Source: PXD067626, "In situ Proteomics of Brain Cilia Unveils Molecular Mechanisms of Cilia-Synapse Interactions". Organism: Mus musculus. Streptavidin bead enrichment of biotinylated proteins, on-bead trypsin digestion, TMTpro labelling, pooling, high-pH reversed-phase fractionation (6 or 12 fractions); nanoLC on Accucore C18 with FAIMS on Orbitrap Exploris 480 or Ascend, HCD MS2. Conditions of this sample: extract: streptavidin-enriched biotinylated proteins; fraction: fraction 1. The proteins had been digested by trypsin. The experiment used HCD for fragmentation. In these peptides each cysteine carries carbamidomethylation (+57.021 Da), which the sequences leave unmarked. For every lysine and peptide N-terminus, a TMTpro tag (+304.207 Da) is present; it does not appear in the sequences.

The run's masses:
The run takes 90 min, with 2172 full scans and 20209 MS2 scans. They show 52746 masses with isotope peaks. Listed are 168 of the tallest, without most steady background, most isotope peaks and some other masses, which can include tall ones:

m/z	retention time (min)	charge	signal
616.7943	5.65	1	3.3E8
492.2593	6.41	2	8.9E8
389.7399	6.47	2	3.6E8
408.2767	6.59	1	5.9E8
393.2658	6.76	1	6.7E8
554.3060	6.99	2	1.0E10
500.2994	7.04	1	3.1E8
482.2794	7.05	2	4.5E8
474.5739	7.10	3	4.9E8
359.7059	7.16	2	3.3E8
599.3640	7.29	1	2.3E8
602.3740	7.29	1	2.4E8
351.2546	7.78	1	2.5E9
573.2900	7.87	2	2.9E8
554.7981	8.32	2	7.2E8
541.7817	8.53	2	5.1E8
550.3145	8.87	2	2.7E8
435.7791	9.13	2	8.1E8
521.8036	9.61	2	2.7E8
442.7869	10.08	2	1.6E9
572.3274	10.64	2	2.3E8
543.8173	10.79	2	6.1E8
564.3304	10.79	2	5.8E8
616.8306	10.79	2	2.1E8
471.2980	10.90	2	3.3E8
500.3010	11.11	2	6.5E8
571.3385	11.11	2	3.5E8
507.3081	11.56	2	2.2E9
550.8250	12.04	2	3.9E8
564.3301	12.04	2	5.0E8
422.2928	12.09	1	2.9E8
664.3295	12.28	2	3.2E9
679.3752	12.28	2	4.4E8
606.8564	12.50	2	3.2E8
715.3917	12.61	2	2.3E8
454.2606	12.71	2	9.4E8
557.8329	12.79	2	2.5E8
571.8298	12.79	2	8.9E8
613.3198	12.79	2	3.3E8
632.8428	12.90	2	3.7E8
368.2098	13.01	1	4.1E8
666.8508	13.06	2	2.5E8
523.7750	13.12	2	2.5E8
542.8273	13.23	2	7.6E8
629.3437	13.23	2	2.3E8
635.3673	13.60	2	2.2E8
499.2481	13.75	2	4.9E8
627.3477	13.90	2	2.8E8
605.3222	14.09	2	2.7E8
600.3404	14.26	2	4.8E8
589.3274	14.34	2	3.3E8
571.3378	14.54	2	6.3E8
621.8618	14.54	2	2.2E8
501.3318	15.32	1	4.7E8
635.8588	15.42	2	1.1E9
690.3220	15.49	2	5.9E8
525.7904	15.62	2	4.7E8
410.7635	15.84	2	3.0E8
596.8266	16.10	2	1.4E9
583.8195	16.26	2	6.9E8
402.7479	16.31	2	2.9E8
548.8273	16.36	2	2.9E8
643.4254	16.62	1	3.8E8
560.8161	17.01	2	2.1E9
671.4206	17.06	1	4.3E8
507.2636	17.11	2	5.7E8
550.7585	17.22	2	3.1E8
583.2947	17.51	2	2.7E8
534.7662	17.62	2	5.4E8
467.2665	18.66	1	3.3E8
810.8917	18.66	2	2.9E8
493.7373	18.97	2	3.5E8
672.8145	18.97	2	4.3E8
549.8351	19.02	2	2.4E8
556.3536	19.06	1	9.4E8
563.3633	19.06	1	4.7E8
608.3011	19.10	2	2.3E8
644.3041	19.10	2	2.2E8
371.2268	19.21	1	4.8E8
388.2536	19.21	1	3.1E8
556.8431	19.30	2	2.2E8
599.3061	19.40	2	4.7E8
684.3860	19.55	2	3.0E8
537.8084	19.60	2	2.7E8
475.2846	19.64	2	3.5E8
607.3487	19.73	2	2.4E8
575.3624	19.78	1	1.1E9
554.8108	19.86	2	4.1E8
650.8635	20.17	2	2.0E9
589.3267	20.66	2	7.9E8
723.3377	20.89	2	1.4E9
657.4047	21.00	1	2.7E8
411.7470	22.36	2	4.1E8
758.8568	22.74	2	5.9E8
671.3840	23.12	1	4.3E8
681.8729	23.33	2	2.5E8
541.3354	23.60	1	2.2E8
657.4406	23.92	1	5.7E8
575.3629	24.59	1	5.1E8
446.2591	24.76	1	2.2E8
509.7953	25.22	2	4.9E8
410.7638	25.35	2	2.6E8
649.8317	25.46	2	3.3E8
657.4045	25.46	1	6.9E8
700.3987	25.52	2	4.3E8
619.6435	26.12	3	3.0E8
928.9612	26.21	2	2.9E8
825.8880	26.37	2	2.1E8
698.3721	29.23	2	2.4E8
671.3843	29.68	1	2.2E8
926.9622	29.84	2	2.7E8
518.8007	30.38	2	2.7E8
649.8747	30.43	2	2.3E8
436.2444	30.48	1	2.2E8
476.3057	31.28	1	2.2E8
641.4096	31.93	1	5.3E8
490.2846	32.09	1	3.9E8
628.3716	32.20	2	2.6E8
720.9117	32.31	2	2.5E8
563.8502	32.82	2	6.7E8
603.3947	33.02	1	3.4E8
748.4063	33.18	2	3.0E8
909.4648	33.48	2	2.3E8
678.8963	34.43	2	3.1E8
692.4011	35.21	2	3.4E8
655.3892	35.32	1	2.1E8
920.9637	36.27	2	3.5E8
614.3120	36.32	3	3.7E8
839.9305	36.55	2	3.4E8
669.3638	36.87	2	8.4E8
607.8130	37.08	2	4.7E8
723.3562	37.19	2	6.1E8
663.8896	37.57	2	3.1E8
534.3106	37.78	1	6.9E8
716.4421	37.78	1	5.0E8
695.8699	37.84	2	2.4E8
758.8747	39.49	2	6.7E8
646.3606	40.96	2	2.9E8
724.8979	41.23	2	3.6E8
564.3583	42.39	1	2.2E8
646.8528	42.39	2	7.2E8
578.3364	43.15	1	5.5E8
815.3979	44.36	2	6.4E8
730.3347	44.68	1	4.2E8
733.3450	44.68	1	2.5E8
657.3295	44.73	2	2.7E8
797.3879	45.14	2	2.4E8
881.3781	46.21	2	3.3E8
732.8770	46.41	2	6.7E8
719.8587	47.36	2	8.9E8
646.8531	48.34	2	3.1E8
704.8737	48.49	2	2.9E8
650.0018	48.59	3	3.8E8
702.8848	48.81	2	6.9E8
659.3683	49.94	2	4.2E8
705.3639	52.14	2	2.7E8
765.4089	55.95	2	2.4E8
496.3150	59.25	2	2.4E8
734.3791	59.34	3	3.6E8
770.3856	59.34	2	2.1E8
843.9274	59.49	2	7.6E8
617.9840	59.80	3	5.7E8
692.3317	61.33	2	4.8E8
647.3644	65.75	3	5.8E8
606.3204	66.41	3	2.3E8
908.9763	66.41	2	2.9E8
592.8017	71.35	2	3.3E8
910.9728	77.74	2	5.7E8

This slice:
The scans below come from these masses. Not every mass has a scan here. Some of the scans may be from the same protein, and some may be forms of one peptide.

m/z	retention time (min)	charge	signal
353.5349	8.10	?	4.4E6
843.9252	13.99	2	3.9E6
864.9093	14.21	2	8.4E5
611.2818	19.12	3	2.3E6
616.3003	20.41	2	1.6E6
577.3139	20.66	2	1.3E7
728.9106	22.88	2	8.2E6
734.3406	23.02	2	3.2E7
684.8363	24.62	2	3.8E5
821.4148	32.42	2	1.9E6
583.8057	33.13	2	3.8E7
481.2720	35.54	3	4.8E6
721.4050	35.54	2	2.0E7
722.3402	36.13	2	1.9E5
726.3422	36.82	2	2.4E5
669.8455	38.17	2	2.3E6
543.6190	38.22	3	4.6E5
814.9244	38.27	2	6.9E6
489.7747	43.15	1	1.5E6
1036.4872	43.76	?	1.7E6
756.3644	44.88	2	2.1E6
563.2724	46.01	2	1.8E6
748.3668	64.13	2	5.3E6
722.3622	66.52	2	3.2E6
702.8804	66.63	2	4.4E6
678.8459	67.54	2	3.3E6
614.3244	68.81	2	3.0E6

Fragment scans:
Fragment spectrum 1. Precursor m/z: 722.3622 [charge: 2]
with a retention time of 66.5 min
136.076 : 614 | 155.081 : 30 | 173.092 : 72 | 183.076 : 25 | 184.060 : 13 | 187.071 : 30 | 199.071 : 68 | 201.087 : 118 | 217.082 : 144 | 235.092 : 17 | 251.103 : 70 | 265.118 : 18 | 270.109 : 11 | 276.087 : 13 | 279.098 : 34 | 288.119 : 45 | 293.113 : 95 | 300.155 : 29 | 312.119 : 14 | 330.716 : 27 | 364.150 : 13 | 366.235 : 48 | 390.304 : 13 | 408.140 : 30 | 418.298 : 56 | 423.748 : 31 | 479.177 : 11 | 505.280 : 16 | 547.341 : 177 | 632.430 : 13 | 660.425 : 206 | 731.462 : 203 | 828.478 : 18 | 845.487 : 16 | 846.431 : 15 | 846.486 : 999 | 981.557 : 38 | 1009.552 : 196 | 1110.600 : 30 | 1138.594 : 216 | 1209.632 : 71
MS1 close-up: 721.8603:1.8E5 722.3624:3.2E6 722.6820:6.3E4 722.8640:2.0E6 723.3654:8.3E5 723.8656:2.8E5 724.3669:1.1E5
Shortlist:
  LELADYEAES (confidence 99%)
Peak assignments: y2 at 235.092; b1 at 418.298; b2 at 547.341; b3 at 660.425; b4 at 731.462; b5 at 846.486; b6 at 1009.552; b7 at 1138.594; b8 at 1209.632; y2-18 at 217.082; y3-18 at 288.119; b5-18 at 828.478; a1 at 390.304; a3 at 632.430; a6 at 981.557; a7 at 1110.600; int EA-28 at 173.092; int EA-18 at 183.076; int AD at 187.071; int EA at 201.087; int DY-28 at 251.103; int YE-28 at 265.118; int DY at 279.098; int YE at 293.113; int LAD at 300.155; int YEA at 364.150; int DYE at 408.140; int ADYE at 479.177; immonium Y at 136.076

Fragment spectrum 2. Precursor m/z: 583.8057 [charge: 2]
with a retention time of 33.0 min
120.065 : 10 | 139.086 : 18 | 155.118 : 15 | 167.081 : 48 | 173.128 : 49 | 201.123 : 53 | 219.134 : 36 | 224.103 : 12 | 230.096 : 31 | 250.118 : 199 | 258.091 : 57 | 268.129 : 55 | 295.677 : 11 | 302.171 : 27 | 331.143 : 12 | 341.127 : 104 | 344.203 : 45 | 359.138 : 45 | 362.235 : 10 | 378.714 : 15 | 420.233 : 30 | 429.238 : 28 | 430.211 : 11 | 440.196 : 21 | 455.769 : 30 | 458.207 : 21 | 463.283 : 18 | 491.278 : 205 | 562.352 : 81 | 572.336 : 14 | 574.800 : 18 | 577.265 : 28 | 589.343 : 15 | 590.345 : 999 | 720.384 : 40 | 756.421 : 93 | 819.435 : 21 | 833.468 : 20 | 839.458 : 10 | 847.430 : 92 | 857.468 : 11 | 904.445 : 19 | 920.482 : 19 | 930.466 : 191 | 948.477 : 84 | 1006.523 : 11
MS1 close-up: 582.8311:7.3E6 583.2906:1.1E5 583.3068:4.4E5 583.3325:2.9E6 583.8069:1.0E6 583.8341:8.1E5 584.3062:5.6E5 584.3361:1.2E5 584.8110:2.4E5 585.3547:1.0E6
Shortlist:
  GEVPCTVT (confidence 99%)
Peak assignments: y1 at 120.065; y2 at 219.134; y5 at 577.265; b1 at 362.235; b2 at 491.278; b3 at 590.345; b5 at 847.430; b6 at 948.477; y2-18 at 201.123; y3-18 at 302.171; b3-18 at 572.336; b6-18 at 930.466; a2 at 463.283; a3 at 562.352; a5 at 819.435; a6 at 920.482; parent-18^2 at 574.800; int PC-28 at 230.096; int PC at 258.091; int PCT-18 at 341.127; int PCT at 359.138; int VPCT at 458.207

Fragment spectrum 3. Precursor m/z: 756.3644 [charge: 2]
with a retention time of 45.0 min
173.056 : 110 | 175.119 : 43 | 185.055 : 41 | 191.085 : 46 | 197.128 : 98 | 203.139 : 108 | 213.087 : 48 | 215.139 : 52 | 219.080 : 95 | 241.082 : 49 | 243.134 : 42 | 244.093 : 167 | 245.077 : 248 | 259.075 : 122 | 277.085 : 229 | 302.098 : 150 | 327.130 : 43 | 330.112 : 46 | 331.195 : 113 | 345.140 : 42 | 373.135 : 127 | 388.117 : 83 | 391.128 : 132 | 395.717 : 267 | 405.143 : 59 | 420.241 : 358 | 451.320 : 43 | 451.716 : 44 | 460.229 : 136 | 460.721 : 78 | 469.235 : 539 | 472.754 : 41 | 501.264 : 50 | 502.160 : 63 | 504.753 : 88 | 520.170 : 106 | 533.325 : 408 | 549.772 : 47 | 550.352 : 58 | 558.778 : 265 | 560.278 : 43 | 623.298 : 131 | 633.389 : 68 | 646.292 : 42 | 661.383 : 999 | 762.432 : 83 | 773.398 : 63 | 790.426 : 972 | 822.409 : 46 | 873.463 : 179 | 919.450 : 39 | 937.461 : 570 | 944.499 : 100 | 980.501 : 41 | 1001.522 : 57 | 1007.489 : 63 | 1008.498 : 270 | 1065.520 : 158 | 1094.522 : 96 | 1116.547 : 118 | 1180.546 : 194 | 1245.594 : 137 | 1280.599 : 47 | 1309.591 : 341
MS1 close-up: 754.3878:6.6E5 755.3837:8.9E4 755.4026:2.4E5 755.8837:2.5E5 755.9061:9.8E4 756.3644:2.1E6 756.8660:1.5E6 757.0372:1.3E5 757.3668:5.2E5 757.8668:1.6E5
Shortlist:
  DLQEM[Oxidation]AGDEIA (confidence 99%)
Peak assignments: y2 at 203.139; b1 at 420.241; b2 at 533.325; b3 at 661.383; b4 at 790.426; b5 at 937.461; b6 at 1008.498; b7 at 1065.520; b8 at 1180.546; b9 at 1309.591; b4-17 at 773.398; b5-64 at 873.463; b5-18 at 919.450; b6-64 at 944.499; b7-64 at 1001.522; b8-64 at 1116.547; b9-64 at 1245.594; a3 at 633.389; a4 at 762.432; a6 at 980.501; int GD at 173.056; int M[Oxidation]A-28 at 191.085; int EI-28 at 215.139; int M[Oxidation]A at 219.080; int EI at 243.134; int AGD at 244.093; int DE at 245.077; int EM[Oxidation]-18 at 259.075; int EM[Oxidation] at 277.085; int GDE at 302.098; int AGDE at 373.135; int M[Oxidation]AGD at 391.128; int QEM[Oxidation] at 405.143

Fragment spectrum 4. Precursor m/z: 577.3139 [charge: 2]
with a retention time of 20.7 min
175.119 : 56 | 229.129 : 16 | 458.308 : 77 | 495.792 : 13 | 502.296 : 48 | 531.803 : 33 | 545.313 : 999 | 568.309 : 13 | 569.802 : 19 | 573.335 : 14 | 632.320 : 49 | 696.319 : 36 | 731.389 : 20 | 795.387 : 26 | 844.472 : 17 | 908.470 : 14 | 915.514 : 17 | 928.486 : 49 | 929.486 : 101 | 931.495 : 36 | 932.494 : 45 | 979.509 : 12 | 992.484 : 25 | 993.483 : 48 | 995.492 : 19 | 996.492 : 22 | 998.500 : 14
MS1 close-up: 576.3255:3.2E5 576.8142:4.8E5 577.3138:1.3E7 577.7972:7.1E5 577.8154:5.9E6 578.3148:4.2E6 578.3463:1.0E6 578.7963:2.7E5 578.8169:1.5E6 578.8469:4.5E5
Shortlist:
  M[Oxidation]EDVIAR (confidence 90%)
Peak assignments: y1 at 175.119; y4 at 458.308; y5 at 573.335; b3 at 696.319; b4 at 795.387; b5 at 908.470; b6 at 979.509; y2-17 at 229.129; b3-64 at 632.320; b4-64 at 731.389; b5-64 at 844.472; b6-64 at 915.514; parent-64^2 at 545.313; parent-18^2 at 568.309

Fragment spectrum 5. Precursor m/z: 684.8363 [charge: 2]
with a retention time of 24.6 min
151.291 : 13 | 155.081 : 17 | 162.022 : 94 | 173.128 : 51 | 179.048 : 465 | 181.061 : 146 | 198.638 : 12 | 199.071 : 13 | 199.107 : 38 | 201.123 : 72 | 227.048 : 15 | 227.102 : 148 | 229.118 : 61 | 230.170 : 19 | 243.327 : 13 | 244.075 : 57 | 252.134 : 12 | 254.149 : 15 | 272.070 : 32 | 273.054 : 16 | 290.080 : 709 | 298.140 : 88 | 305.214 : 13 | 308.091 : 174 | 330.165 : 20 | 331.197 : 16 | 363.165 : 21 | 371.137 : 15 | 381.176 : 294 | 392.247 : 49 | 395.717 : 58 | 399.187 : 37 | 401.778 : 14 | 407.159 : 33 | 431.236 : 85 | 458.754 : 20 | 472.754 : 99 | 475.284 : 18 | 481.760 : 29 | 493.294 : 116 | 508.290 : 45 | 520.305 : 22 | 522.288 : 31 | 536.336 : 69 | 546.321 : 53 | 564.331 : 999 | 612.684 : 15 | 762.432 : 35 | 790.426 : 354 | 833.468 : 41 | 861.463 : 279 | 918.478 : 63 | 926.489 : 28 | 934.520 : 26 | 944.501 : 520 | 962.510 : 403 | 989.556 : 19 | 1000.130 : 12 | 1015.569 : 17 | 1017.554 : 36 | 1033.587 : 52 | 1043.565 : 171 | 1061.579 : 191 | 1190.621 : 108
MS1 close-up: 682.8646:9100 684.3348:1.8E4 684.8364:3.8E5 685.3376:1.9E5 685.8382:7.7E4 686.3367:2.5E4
Shortlist:
  STAPEATVEC (confidence 99%)
Peak assignments: y1 at 179.048; y2 at 308.091; y3 at 407.159; b1 at 392.247; b2 at 493.294; b3 at 564.331; b5 at 790.426; b6 at 861.463; b7 at 962.510; b8 at 1061.579; b9 at 1190.621; y2-18 at 290.080; b2-18 at 475.284; b3-18 at 546.321; b7-18 at 944.501; b8-18 at 1043.565; a3 at 536.336; a5 at 762.432; a6 at 833.468; a7 at 934.520; a8 at 1033.587; int TV-28 at 173.128; int PE-28 at 199.107; int TV at 201.123; int PE at 227.102; int VE at 229.118; int APE at 298.140; int TVE at 330.165; int TAPE at 399.187; intact tag at 305.214

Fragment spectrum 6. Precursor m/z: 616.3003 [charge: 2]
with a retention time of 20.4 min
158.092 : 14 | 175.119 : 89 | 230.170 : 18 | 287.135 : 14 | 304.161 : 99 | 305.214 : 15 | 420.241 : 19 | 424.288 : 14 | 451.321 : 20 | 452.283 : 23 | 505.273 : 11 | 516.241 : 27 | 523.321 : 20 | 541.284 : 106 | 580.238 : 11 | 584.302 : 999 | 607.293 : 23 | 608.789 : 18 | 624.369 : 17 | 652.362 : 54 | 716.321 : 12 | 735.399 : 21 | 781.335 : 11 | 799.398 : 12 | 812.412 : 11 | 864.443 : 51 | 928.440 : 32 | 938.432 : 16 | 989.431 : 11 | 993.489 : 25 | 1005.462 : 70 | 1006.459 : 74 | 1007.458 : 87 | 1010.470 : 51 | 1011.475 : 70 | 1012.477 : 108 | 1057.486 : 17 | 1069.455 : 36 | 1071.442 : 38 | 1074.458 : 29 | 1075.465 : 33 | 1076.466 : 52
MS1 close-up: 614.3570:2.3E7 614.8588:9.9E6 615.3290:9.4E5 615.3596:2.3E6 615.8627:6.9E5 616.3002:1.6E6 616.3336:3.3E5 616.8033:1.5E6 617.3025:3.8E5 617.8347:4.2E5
Shortlist:
  FAEM[Oxidation]EER (confidence 99%)
Peak assignments: y1 at 175.119; y2 at 304.161; y4 at 580.238; b1 at 452.283; b2 at 523.321; b3 at 652.362; b4 at 799.398; b5 at 928.440; b6 at 1057.486; y1-17 at 158.092; y2-17 at 287.135; y4-64 at 516.241; y6-64 at 716.321; b4-64 at 735.399; b5-64 at 864.443; b6-64 at 993.489; a1 at 424.288; a3 at 624.369; parent-64^2 at 584.302; parent-18^2 at 607.293; intact tag at 305.214

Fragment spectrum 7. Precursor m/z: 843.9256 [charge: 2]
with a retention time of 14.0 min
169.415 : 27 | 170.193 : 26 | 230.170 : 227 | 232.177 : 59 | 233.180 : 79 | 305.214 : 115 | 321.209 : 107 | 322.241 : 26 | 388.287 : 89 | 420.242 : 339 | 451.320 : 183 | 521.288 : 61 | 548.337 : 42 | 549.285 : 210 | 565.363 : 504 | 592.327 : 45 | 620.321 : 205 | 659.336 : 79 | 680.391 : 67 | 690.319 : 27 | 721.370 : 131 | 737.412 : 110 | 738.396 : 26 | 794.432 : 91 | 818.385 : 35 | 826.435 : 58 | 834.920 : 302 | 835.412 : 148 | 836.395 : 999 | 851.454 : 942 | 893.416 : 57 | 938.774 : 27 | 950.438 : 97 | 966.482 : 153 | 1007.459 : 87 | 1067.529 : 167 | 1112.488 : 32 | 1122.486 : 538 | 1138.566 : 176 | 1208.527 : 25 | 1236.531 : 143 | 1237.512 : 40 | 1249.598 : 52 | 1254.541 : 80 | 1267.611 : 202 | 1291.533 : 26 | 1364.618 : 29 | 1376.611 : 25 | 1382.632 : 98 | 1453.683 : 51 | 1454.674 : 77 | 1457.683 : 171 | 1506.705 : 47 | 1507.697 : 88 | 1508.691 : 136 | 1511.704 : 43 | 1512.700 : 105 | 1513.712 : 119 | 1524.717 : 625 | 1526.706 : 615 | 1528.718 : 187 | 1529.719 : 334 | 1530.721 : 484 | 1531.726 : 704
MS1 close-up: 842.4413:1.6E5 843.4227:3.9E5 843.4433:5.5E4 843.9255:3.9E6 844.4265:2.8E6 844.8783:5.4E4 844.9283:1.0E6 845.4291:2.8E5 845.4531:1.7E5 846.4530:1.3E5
Shortlist:
  DEATDGGGDNK (confidence 99%)
Peak assignments: y1 at 451.320; y2 at 565.363; y3 at 680.391; y4 at 737.412; y5 at 794.432; y6 at 851.454; y7 at 966.482; y8 at 1067.529; y9 at 1138.566; y10 at 1267.611; b1 at 420.242; b2 at 549.285; b3 at 620.321; b4 at 721.370; b5 at 836.395; b6 at 893.416; b7 at 950.438; b8 at 1007.459; b9 at 1122.486; b10 at 1236.531; y2-17 at 548.337; y10-18 at 1249.598; b5-18 at 818.385; a2 at 521.288; a3 at 592.327; parent-18^2 at 834.920; parent-17^2 at 835.412; intact tag at 305.214

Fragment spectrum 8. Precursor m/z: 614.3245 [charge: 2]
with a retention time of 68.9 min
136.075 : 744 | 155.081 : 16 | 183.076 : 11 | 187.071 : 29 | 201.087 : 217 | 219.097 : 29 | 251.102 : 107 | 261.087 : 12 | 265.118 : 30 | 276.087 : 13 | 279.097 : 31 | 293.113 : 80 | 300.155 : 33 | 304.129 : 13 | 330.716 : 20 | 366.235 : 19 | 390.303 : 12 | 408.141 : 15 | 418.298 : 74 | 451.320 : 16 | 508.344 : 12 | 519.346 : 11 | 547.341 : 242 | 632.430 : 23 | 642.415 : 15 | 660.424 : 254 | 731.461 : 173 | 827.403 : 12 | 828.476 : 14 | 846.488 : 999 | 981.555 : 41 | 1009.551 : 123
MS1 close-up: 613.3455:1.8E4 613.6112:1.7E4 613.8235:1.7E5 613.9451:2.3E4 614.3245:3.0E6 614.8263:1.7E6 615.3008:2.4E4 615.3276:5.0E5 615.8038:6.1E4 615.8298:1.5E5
Compared with scan 1, the neutral mass is about 216.08 Da lighter. Recurring here: scan 1's b1, b2, b3, b4, b5 and b6.
Shortlist:
  LELADYEA (confidence 99%)
Peak assignments: y2 at 219.097; b1 at 418.298; b2 at 547.341; b3 at 660.424; b4 at 731.461; b5 at 846.488; b6 at 1009.551; y2-18 at 201.087; b3-18 at 642.415; b5-18 at 828.476; a1 at 390.303; a2 at 519.346; a3 at 632.430; a6 at 981.555; int AD at 187.071; int DY-28 at 251.102; int YE-28 at 265.118; int DY at 279.097; int YE at 293.113; int LAD at 300.155; int DYE at 408.141; immonium Y at 136.075

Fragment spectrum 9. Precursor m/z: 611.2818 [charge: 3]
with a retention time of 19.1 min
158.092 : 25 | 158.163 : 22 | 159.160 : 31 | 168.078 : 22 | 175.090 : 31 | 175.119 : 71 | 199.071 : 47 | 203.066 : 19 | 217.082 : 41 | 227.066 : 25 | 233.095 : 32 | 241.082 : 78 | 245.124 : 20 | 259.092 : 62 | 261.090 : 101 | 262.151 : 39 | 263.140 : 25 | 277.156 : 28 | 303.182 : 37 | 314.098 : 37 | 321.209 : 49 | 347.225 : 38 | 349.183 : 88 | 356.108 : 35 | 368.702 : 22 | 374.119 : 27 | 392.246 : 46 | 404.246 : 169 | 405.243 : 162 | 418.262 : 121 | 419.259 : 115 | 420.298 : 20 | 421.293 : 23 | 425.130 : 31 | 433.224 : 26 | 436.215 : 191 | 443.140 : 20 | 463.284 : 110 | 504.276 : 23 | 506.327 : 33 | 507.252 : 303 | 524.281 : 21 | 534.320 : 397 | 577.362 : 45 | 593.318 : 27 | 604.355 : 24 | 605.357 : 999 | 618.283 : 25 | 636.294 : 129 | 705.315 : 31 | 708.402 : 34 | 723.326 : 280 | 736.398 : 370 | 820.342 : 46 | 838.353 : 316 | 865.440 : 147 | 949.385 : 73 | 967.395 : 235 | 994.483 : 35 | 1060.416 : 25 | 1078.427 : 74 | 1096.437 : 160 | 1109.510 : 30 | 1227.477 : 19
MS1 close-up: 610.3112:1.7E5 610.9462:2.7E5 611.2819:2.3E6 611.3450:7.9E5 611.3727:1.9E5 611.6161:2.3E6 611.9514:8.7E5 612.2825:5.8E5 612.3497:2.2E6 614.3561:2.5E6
Shortlist:
  SAAAMEEDSEASSSR (confidence 99%)
Peak assignments: y1 at 175.119; y2 at 262.151; y3 at 349.183; y4 at 436.215; y5 at 507.252; y6 at 636.294; y7 at 723.326; y8 at 838.353; y9 at 967.395; y10 at 1096.437; y11 at 1227.477; b1 at 392.246; b2 at 463.284; b3 at 534.320; b4 at 605.357; b5 at 736.398; b6 at 865.440; b7 at 994.483; b8 at 1109.510; y1-17 at 158.092; y2-17 at 245.124; y6-18 at 618.283; y7-18 at 705.315; y8-18 at 820.342; y9-18 at 949.385; y10-18 at 1078.427; a3 at 506.327; a4 at 577.362; a5 at 708.402; int SE-18 at 199.071; int DS at 203.066; int SE at 217.082; int ME-28 at 233.095; int EE-18 at 241.082; int EE at 259.092; int ME at 261.090; int EED-18 at 356.108; int EED at 374.119

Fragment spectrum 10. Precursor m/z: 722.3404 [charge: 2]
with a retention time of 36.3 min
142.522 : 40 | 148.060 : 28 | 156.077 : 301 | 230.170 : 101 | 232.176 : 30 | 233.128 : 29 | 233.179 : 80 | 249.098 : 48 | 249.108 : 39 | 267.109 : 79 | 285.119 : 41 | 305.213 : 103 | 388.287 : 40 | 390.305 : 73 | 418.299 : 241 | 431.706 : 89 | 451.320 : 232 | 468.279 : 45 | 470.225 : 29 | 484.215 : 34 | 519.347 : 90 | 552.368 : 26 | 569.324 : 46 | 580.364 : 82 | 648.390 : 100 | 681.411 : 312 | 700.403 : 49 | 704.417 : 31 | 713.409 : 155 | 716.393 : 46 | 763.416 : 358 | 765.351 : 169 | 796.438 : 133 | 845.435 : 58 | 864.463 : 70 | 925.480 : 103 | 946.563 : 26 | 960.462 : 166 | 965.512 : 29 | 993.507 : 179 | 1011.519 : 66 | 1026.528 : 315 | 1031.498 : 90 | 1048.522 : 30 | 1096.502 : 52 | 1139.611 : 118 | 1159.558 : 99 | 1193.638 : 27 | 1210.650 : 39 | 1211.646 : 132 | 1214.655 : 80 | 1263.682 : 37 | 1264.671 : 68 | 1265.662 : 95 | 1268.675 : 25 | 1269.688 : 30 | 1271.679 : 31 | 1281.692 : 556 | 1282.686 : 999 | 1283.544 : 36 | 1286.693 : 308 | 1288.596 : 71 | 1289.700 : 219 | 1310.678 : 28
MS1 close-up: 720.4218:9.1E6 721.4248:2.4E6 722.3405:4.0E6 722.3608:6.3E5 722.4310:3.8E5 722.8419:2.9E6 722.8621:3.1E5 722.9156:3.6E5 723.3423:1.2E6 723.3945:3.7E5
Shortlist:
  YTFEDAQEH (confidence 90%)
Peak assignments: y1 at 156.077; y2 at 285.119; y4 at 484.215; b1 at 468.279; b2 at 569.324; b3 at 716.393; b4 at 845.435; b5 at 960.462; b6 at 1031.498; b7 at 1159.558; b8 at 1288.596; y2-18 at 267.109; intact tag at 305.213

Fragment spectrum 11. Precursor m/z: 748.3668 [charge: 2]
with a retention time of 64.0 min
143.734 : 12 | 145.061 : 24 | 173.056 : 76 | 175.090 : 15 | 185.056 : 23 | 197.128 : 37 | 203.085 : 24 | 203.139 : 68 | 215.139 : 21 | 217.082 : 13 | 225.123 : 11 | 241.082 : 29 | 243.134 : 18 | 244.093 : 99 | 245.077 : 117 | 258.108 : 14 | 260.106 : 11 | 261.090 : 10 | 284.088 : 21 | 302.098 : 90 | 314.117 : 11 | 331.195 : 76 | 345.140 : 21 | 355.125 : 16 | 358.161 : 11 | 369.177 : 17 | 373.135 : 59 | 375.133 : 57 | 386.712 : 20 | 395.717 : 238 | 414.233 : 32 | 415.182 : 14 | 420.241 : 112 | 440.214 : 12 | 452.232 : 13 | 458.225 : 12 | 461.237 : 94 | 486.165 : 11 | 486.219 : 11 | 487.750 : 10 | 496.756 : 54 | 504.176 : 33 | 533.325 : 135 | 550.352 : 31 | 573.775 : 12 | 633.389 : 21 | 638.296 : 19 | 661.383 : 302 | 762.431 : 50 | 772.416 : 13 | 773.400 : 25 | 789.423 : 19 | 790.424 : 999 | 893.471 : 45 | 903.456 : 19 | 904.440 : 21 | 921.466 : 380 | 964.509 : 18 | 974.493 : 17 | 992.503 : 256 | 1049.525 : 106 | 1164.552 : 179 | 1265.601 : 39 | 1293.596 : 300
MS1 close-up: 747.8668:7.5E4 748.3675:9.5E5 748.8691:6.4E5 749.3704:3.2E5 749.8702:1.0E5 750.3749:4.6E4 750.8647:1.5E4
Relative to scan 3, the neutral mass is about 16.00 Da lighter. Shared peaks include that scan's b1, b2, b3, b4 and y2. Moved by the same mass: scan 3's b5 to 921.466, b6 to 992.503, b7 to 1049.525, b8 to 1164.552, b9 to 1293.596.
Shortlist:
  DLQEMAGDEIA (confidence 99%)
Peak assignments: y2 at 203.139; b1 at 420.241; b2 at 533.325; b3 at 661.383; b4 at 790.424; b5 at 921.466; b6 at 992.503; b7 at 1049.525; b8 at 1164.552; b9 at 1293.596; y5-18 at 486.219; b4-18 at 772.416; b4-17 at 773.400; b5-18 at 903.456; b5-17 at 904.440; b6-18 at 974.493; a3 at 633.389; a4 at 762.431; a5 at 893.471; a6 at 964.509; a9 at 1265.601; int GD-28 at 145.061; int GD at 173.056; int MA-28 at 175.090; int MA at 203.085; int EI-28 at 215.139; int DE-28 at 217.082; int EI-18 at 225.123; int EI at 243.134; int AGD at 244.093; int DE at 245.077; int QE at 258.108; int MAG at 260.106; int EM at 261.090; int GDE-18 at 284.088; int GDE at 302.098; int DEI at 358.161; int AGDE at 373.135; int MAGD at 375.133; int GDEI at 415.182

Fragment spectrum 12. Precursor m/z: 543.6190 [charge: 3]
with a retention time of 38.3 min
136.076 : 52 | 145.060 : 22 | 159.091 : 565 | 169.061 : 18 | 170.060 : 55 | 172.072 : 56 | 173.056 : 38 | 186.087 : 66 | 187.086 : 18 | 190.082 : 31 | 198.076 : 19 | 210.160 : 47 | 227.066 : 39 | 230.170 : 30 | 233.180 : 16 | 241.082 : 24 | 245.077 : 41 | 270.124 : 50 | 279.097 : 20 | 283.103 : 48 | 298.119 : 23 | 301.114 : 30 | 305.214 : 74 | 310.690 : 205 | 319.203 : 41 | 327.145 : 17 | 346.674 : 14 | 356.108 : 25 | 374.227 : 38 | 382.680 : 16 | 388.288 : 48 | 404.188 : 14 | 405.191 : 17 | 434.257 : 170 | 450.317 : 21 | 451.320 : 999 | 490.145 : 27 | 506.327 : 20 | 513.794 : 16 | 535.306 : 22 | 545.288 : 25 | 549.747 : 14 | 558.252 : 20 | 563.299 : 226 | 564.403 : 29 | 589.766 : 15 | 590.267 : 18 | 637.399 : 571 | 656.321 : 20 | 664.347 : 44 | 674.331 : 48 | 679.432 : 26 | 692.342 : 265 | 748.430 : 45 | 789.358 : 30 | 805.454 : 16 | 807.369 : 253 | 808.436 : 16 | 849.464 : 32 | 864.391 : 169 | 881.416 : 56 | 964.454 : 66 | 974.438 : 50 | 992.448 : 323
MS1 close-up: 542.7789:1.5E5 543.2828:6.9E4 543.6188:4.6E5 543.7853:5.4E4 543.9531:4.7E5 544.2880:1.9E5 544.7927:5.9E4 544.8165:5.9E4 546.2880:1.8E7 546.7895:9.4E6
Shortlist:
  EEEDGQWK (confidence 99%)
Peak assignments: y1 at 451.320; y2 at 637.399; y2^2 at 319.203; b1 at 434.257; b2 at 563.299; b3 at 692.342; b4 at 807.369; b5 at 864.391; b6 at 992.448; y2-17^2 at 310.690; y3-17 at 748.430; y4-17 at 805.454; b2-18 at 545.288; b3-18 at 674.331; b4-18 at 789.358; b6-18 at 974.438; a2 at 535.306; a3 at 664.347; a6 at 964.454; int DG-28 at 145.060; int DG at 173.056; int GQ at 186.087; int ED-18 at 227.066; int ED at 245.077; int DGQ at 301.114; immonium W at 159.091; intact tag at 305.214

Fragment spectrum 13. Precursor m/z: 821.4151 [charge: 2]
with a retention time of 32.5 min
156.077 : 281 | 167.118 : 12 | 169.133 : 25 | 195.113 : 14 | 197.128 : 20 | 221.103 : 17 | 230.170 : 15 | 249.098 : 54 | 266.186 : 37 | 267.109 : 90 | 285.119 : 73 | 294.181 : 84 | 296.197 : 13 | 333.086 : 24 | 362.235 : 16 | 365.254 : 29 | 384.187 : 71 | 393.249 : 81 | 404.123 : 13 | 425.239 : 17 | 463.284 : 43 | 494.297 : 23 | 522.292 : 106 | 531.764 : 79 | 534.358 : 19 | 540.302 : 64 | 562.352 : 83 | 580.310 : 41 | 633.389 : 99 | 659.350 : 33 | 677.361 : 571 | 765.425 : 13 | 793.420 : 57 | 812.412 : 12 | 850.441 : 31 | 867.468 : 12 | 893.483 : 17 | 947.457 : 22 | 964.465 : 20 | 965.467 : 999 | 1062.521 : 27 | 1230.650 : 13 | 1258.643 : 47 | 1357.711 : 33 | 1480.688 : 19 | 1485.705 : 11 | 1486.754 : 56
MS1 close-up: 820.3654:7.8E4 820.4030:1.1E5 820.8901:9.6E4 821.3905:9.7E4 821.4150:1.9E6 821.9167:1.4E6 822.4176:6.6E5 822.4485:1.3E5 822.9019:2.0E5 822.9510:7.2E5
Shortlist:
  GTVACGDPPVVEH (confidence 99%)
Peak assignments: y1 at 156.077; y2 at 285.119; y3 at 384.187; y5 at 580.310; y6 at 677.361; b1 at 362.235; b2 at 463.284; b3 at 562.352; b4 at 633.389; b5 at 793.420; b6 at 850.441; b7 at 965.467; b8 at 1062.521; b10 at 1258.643; b11 at 1357.711; b12 at 1486.754; y2-18 at 267.109; y6-18 at 659.350; b7-18 at 947.457; a3 at 534.358; a5 at 765.425; a10 at 1230.650; parent-18^2 at 812.412; int PP-28 at 167.118; int PV-28 at 169.133; int PP at 195.113; int PV at 197.128; int PPV at 294.181; int PVV at 296.197; int CGD at 333.086; int PPVV at 393.249; int ACGD at 404.123; int PVVE at 425.239; int PPVVE at 522.292

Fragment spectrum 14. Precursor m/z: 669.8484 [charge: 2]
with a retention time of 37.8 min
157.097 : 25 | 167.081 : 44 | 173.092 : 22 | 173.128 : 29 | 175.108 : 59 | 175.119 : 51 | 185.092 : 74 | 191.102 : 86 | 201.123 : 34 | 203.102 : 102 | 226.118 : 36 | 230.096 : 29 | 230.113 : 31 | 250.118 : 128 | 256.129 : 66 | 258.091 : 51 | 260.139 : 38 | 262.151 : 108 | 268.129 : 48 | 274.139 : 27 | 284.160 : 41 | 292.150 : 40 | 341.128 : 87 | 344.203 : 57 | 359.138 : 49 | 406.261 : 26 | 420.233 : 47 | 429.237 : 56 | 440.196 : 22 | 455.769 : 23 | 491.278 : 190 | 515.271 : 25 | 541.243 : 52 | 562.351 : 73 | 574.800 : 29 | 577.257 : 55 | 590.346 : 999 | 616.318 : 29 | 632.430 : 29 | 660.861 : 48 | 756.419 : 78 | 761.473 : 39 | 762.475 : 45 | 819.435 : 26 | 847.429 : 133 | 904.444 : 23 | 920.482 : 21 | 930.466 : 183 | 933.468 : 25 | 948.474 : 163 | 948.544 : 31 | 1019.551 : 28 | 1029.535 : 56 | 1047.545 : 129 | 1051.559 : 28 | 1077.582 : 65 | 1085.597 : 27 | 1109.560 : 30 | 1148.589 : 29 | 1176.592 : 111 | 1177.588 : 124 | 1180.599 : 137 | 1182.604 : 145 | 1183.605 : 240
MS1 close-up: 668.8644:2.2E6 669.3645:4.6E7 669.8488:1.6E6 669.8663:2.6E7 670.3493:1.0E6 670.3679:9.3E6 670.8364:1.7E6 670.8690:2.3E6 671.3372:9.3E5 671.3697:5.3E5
Relative to scan 2, this peptide measures about 172.09 Da heavier. The peaks in common include scan 2's b2, b3, b5 and b6. Moved by the same mass: that scan's y1 to 292.150 (y3 here).
Shortlist:
  GEVPCTVTTA (confidence 99%)
Peak assignments: y2 at 191.102; y3 at 292.150; b2 at 491.278; b3 at 590.346; b5 at 847.429; b6 at 948.474; b7 at 1047.545; b8 at 1148.589; y2-18 at 173.092; y3-18 at 274.139; b6-18 at 930.466; b7-18 at 1029.535; a3 at 562.351; a5 at 819.435; a6 at 920.482; a7 at 1019.551; int TV-28 at 173.128; int TT-28 at 175.108; int TT-18 at 185.092; int TV at 201.123; int TT at 203.102; int PC-28 at 230.096; int PC at 258.091; int PCT-18 at 341.128; int PCT at 359.138

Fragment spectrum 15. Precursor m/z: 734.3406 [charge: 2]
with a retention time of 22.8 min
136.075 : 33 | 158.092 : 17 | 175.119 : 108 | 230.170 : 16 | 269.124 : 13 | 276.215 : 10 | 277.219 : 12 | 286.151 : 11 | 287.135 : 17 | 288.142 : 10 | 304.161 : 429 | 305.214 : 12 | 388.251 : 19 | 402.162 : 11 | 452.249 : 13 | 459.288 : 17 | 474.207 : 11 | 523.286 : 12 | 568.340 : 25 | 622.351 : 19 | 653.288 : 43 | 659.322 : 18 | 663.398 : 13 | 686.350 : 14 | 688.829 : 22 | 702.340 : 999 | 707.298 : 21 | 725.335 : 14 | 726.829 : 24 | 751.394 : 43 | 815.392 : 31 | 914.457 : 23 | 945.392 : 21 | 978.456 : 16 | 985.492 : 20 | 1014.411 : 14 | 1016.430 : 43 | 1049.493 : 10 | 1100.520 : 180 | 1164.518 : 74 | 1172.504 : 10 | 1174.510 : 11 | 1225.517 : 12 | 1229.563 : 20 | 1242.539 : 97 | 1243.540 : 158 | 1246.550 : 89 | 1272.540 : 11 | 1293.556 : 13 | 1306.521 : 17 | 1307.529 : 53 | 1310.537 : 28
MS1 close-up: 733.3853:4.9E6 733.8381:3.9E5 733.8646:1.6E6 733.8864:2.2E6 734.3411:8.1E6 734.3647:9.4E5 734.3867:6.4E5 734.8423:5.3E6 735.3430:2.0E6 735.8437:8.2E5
Shortlist:
  M[Oxidation]AYEYADER (confidence 99%)
Peak assignments: y1 at 175.119; y2 at 304.161; y5 at 653.288; y7 at 945.392; y8 at 1016.430; b1 at 452.249; b2 at 523.286; b3 at 686.350; b4 at 815.392; b5 at 978.456; b6 at 1049.493; b7 at 1164.518; b8 at 1293.556; y1-17 at 158.092; y2-18 at 286.151; y2-17 at 287.135; y3-17 at 402.162; b2-64 at 459.288; b3-64 at 622.351; b4-64 at 751.394; b5-64 at 914.457; b6-64 at 985.492; b7-64 at 1100.520; b8-64 at 1229.563; parent-64^2 at 702.340; parent-18^2 at 725.335; immonium Y at 136.075; intact tag at 305.214

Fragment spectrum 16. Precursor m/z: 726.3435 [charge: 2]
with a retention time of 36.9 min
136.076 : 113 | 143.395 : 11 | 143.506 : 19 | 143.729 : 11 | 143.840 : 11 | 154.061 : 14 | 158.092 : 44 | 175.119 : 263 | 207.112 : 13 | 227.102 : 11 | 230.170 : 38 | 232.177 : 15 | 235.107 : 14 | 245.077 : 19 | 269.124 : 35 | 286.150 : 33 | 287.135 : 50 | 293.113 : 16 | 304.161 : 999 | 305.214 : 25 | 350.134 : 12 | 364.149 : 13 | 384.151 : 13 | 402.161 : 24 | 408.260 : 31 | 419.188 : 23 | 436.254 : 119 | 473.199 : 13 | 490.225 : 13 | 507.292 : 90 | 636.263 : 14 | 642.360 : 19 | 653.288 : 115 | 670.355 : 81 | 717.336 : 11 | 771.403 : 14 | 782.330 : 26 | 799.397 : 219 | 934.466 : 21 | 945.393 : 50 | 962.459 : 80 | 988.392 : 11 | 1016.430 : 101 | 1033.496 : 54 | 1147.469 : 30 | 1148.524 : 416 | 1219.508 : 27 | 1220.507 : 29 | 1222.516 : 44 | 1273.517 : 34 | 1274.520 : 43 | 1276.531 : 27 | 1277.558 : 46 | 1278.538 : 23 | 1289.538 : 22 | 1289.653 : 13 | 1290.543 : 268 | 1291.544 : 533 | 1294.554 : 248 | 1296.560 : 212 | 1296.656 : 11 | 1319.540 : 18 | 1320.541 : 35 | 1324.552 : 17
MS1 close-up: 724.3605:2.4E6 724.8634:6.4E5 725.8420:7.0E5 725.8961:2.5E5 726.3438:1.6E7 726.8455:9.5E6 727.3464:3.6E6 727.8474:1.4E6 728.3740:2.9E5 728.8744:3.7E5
Compared with scan 15, this peptide measures about 15.99 Da lighter. The peaks in common include scan 15's y1, y2, y5, y7 and y8. Shifted by that mass: scan 15's b1 to 436.254, b2 to 507.292, b3 to 670.355, b4 to 799.397, b5 to 962.459.
Shortlist:
  MAYEYADER (confidence 99%)
Peak assignments: y1 at 175.119; y2 at 304.161; y3 at 419.188; y4 at 490.225; y5 at 653.288; y6 at 782.330; y7 at 945.393; y7^2 at 473.199; y8 at 1016.430; b1 at 436.254; b2 at 507.292; b3 at 670.355; b4 at 799.397; b5 at 962.459; b6 at 1033.496; b7 at 1148.524; b8 at 1277.558; y1-17 at 158.092; y2-18 at 286.150; y2-17 at 287.135; y3-17 at 402.161; y5-17 at 636.263; a1 at 408.260; a3 at 642.360; a4 at 771.403; a5 at 934.466; parent-18^2 at 717.336; int AY-28 at 207.112; int AY at 235.107; int DE at 245.077; int YE at 293.113; int YAD at 350.134; int AYE at 364.149; immonium Y at 136.076; intact tag at 305.214

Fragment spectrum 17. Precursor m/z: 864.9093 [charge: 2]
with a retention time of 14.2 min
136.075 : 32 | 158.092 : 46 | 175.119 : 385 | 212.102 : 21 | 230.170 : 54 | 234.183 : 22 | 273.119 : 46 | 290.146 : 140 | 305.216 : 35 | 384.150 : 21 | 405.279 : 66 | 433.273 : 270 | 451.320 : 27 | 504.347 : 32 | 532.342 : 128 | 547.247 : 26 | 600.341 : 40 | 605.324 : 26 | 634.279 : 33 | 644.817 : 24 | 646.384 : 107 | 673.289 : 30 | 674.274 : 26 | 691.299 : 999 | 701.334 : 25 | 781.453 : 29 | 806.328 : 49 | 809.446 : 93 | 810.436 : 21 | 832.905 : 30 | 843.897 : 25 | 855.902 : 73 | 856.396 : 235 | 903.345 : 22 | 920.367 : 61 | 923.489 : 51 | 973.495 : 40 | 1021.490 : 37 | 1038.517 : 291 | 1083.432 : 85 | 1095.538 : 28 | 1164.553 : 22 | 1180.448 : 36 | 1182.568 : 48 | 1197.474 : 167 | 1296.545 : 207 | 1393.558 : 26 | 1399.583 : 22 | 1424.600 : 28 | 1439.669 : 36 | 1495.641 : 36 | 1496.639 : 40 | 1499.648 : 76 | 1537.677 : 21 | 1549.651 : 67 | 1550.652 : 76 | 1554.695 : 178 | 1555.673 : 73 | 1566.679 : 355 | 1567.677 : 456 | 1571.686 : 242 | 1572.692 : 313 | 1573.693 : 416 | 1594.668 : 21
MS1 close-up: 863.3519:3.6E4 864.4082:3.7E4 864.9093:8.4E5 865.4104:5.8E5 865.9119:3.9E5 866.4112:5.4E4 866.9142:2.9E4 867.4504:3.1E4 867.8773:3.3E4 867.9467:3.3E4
Shortlist:
  QVNYNDGSQEDR (confidence 99%)
Peak assignments: y1 at 175.119; y2 at 290.146; y4 at 547.247; y5 at 634.279; y6 at 691.299; y7 at 806.328; y8 at 920.367; y9 at 1083.432; y10 at 1197.474; y11 at 1296.545; b1 at 433.273; b2 at 532.342; b3 at 646.384; b4 at 809.446; b5 at 923.489; b6 at 1038.517; b7 at 1095.538; b8 at 1182.568; b10 at 1439.669; b11 at 1554.695; y1-17 at 158.092; y2-17 at 273.119; y6-18 at 673.289; y6-17 at 674.274; y8-17 at 903.345; y10-17 at 1180.448; b6-17 at 1021.490; b8-18 at 1164.553; b11-17 at 1537.677; a1 at 405.279; a2 at 504.347; a4 at 781.453; parent-18^2 at 855.902; parent-17^2 at 856.396; immonium Y at 136.075; intact tag at 305.216

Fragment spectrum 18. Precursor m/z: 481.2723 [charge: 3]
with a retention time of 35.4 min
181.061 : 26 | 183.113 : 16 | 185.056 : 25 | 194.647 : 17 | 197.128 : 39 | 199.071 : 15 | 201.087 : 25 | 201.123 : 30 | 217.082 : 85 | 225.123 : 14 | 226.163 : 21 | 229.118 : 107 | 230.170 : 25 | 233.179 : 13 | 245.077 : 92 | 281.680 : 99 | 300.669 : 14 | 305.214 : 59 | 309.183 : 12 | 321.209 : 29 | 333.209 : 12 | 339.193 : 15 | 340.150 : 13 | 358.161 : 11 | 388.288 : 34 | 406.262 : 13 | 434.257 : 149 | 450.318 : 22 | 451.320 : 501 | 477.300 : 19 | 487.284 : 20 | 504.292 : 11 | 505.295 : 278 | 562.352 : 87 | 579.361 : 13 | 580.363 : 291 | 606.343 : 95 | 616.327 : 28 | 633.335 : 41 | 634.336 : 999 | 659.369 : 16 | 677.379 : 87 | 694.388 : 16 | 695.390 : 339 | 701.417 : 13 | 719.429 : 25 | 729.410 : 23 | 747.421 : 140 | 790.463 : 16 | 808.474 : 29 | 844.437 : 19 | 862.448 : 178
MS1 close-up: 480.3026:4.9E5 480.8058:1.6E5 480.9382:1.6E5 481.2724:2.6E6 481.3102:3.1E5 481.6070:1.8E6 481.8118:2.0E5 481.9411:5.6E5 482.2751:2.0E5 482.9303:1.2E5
Shortlist:
  EAELDEK (confidence 99%)
Peak assignments: y1 at 451.320; y1^2 at 226.163; y2 at 580.363; y3 at 695.390; y4 at 808.474; b1 at 434.257; b2 at 505.295; b3 at 634.336; b4 at 747.421; b5 at 862.448; y2-18 at 562.352; y2-18^2 at 281.680; y3-18 at 677.379; y3-18^2 at 339.193; y4-18 at 790.463; b2-18 at 487.284; b3-18 at 616.327; b4-18 at 729.410; b5-18 at 844.437; a1 at 406.262; a2 at 477.300; a3 at 606.343; a4 at 719.429; int AE at 201.087; int LD-28 at 201.123; int DE-28 at 217.082; int LD at 229.118; int DE at 245.077; int ELD-18 at 340.150; int ELD at 358.161; intact tag at 305.214

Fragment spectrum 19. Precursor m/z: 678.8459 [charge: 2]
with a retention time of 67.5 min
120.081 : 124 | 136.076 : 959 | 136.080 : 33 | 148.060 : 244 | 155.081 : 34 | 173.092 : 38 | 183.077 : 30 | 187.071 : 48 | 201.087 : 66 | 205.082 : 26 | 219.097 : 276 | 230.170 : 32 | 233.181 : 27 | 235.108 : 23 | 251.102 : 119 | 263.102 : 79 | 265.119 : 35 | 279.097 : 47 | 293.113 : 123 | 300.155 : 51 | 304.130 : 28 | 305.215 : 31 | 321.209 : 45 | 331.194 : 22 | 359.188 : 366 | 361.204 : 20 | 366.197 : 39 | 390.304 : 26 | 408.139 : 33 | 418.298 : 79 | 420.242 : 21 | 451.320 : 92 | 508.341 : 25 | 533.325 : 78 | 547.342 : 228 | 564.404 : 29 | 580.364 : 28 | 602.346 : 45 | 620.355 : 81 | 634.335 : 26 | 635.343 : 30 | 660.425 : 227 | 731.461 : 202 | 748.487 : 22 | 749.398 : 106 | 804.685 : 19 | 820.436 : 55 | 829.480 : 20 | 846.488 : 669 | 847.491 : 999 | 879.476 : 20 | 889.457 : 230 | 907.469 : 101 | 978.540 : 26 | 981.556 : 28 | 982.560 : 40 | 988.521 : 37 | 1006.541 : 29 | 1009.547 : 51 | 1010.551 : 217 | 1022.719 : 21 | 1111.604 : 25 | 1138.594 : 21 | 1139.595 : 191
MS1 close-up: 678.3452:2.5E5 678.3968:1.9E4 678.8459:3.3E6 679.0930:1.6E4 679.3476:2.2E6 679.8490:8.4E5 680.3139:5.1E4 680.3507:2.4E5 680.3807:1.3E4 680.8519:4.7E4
Relative to scan 1, the neutral mass is about 87.03 Da lighter. Recurring here: scan 1's b1, b2, b3, b4, b5, b6 and b7. Moved by the same mass: scan 1's y2 to 148.060 (y1 here).
Shortlist:
  LELADYEAE (confidence 99%)
Peak assignments: y1 at 148.060; y2 at 219.097; b1 at 418.298; b2 at 547.342; b3 at 660.425; b4 at 731.461; b5 at 846.488; b6 at 1009.547; b7 at 1138.594; y2-18 at 201.087; a1 at 390.304; a6 at 981.556; int AD at 187.071; int DY-28 at 251.102; int YE-28 at 265.119; int DY at 279.097; int YE at 293.113; int LAD at 300.155; int DYE at 408.139; immonium Y at 136.076; intact tag at 305.215

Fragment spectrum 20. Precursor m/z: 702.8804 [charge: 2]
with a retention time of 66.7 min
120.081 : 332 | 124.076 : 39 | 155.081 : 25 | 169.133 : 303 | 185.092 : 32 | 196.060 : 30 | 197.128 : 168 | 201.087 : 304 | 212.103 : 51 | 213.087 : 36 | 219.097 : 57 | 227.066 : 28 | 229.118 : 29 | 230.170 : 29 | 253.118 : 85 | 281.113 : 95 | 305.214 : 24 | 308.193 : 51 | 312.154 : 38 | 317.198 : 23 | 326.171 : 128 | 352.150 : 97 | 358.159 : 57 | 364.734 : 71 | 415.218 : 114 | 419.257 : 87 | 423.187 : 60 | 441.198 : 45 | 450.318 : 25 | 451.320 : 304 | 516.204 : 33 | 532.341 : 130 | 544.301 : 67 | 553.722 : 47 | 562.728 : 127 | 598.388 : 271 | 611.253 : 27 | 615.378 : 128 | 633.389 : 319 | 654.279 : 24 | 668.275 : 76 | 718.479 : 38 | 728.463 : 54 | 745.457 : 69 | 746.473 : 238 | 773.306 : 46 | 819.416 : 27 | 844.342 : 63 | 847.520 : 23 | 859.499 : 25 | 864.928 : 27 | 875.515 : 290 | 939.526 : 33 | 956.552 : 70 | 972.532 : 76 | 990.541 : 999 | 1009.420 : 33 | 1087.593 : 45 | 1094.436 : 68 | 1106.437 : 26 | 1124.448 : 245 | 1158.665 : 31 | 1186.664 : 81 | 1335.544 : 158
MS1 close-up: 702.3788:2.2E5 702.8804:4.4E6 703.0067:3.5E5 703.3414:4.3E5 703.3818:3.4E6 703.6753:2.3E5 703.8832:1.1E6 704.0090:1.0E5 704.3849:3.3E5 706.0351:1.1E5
Shortlist:
  NLTIEDPVEA (confidence 99%)
Peak assignments: y2 at 219.097; y4 at 415.218; b1 at 419.257; b2 at 532.341; b3 at 633.389; b4 at 746.473; b5 at 875.515; b6 at 990.541; b7 at 1087.593; b8 at 1186.664; y2-18 at 201.087; b3-18 at 615.378; b4-18 at 728.463; b6-18 at 972.532; a4 at 718.479; a5 at 847.520; a8 at 1158.665; int PV-28 at 169.133; int DP-28 at 185.092; int PV at 197.128; int DP at 213.087; int VE at 229.118; int DPV at 312.154; int PVE at 326.171; int IED at 358.159; int EDPV at 441.198; intact tag at 305.214

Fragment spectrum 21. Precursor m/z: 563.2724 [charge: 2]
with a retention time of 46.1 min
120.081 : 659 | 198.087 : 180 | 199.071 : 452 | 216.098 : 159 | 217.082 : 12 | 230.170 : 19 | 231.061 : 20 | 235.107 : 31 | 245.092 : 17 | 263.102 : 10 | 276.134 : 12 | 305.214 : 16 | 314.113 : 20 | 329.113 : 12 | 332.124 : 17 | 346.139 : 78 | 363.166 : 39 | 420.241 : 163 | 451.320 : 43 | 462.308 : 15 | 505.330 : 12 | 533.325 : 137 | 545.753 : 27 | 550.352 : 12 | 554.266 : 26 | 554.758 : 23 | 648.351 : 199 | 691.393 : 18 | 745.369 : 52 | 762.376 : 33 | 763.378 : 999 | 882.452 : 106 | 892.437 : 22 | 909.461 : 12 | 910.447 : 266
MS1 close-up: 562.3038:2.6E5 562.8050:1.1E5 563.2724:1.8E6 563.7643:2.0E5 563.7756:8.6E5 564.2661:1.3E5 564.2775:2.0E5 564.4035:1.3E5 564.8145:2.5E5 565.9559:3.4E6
Shortlist: no confident match

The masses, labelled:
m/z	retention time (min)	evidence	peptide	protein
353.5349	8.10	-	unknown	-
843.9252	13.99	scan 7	DEATDGGGDNK	Chd4
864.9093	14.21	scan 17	QVNYNDGSQEDR	Chd4
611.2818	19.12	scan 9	SAAAMEEDSEASSSR	Ube3a
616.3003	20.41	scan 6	FAEM[Oxidation]EER	Chd4
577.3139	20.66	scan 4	M[Oxidation]EDVIAR	Rgs7
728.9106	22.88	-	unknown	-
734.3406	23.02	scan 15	M[Oxidation]AYEYADER	Mrps14
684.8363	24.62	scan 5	STAPEATVEC	Chd4
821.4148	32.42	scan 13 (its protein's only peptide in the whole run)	GTVACGDPPVVEH	Acan (rests on one peptide)
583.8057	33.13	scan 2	GEVPCTVT	Atp5po
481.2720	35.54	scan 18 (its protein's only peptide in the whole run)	EAELDEK	Ank2 (rests on one peptide)
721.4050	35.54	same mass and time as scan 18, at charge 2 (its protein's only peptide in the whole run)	EAELDEK	Ank2 (rests on one peptide)
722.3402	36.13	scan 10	YTFEDAQEH	Rgs7 (or a close relative)
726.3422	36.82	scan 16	MAYEYADER	Mrps14
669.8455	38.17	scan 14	GEVPCTVTTA	Atp5po
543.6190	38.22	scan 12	EEEDGQWK	Sec13
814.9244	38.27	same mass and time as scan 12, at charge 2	EEEDGQWK	Sec13
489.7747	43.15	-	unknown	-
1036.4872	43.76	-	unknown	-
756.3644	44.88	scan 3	DLQEM[Oxidation]AGDEIA	Mrps14
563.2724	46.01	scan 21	unknown	-
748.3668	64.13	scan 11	DLQEMAGDEIA	Mrps14
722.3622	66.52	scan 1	LELADYEAES	Rgs7
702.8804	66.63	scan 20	NLTIEDPVEA	Rgs7
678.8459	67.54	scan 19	LELADYEAE	Rgs7 (or a close relative)
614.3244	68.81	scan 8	LELADYEA	Rgs7 (or a close relative)

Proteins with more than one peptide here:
- Scans 1, 4, 8, 10, 19 and 20: 6 peptides of Regulator of G-protein signaling 7 (Rgs7, O54829). These scans cover residues 27-33, 69-78, 143-152 and 417-425 of its 469 residues. 3 of the peptides could also come from a close relative.
- Scans 2 and 14: 2 peptides of ATP synthase peripheral stalk subunit OSCP, mitochondrial (Atp5po, Q9DB20). These scans cover residues 137-146 of its 213 residues.
- Scans 3, 11, 15 and 16: 2 peptides of Small ribosomal subunit protein uS14m (Mrps14, Q9CR88). These scans cover residues 43-51 and 66-76 of its 128 residues.
- Scans 5, 6, 7 and 17: 4 peptides of Chromodomain-helicase-DNA-binding protein 4 (Chd4, Q6PDQ2). These scans cover residues 598-604, 1222-1232, 1335-1346 and 1578-1587 of its 1915 residues.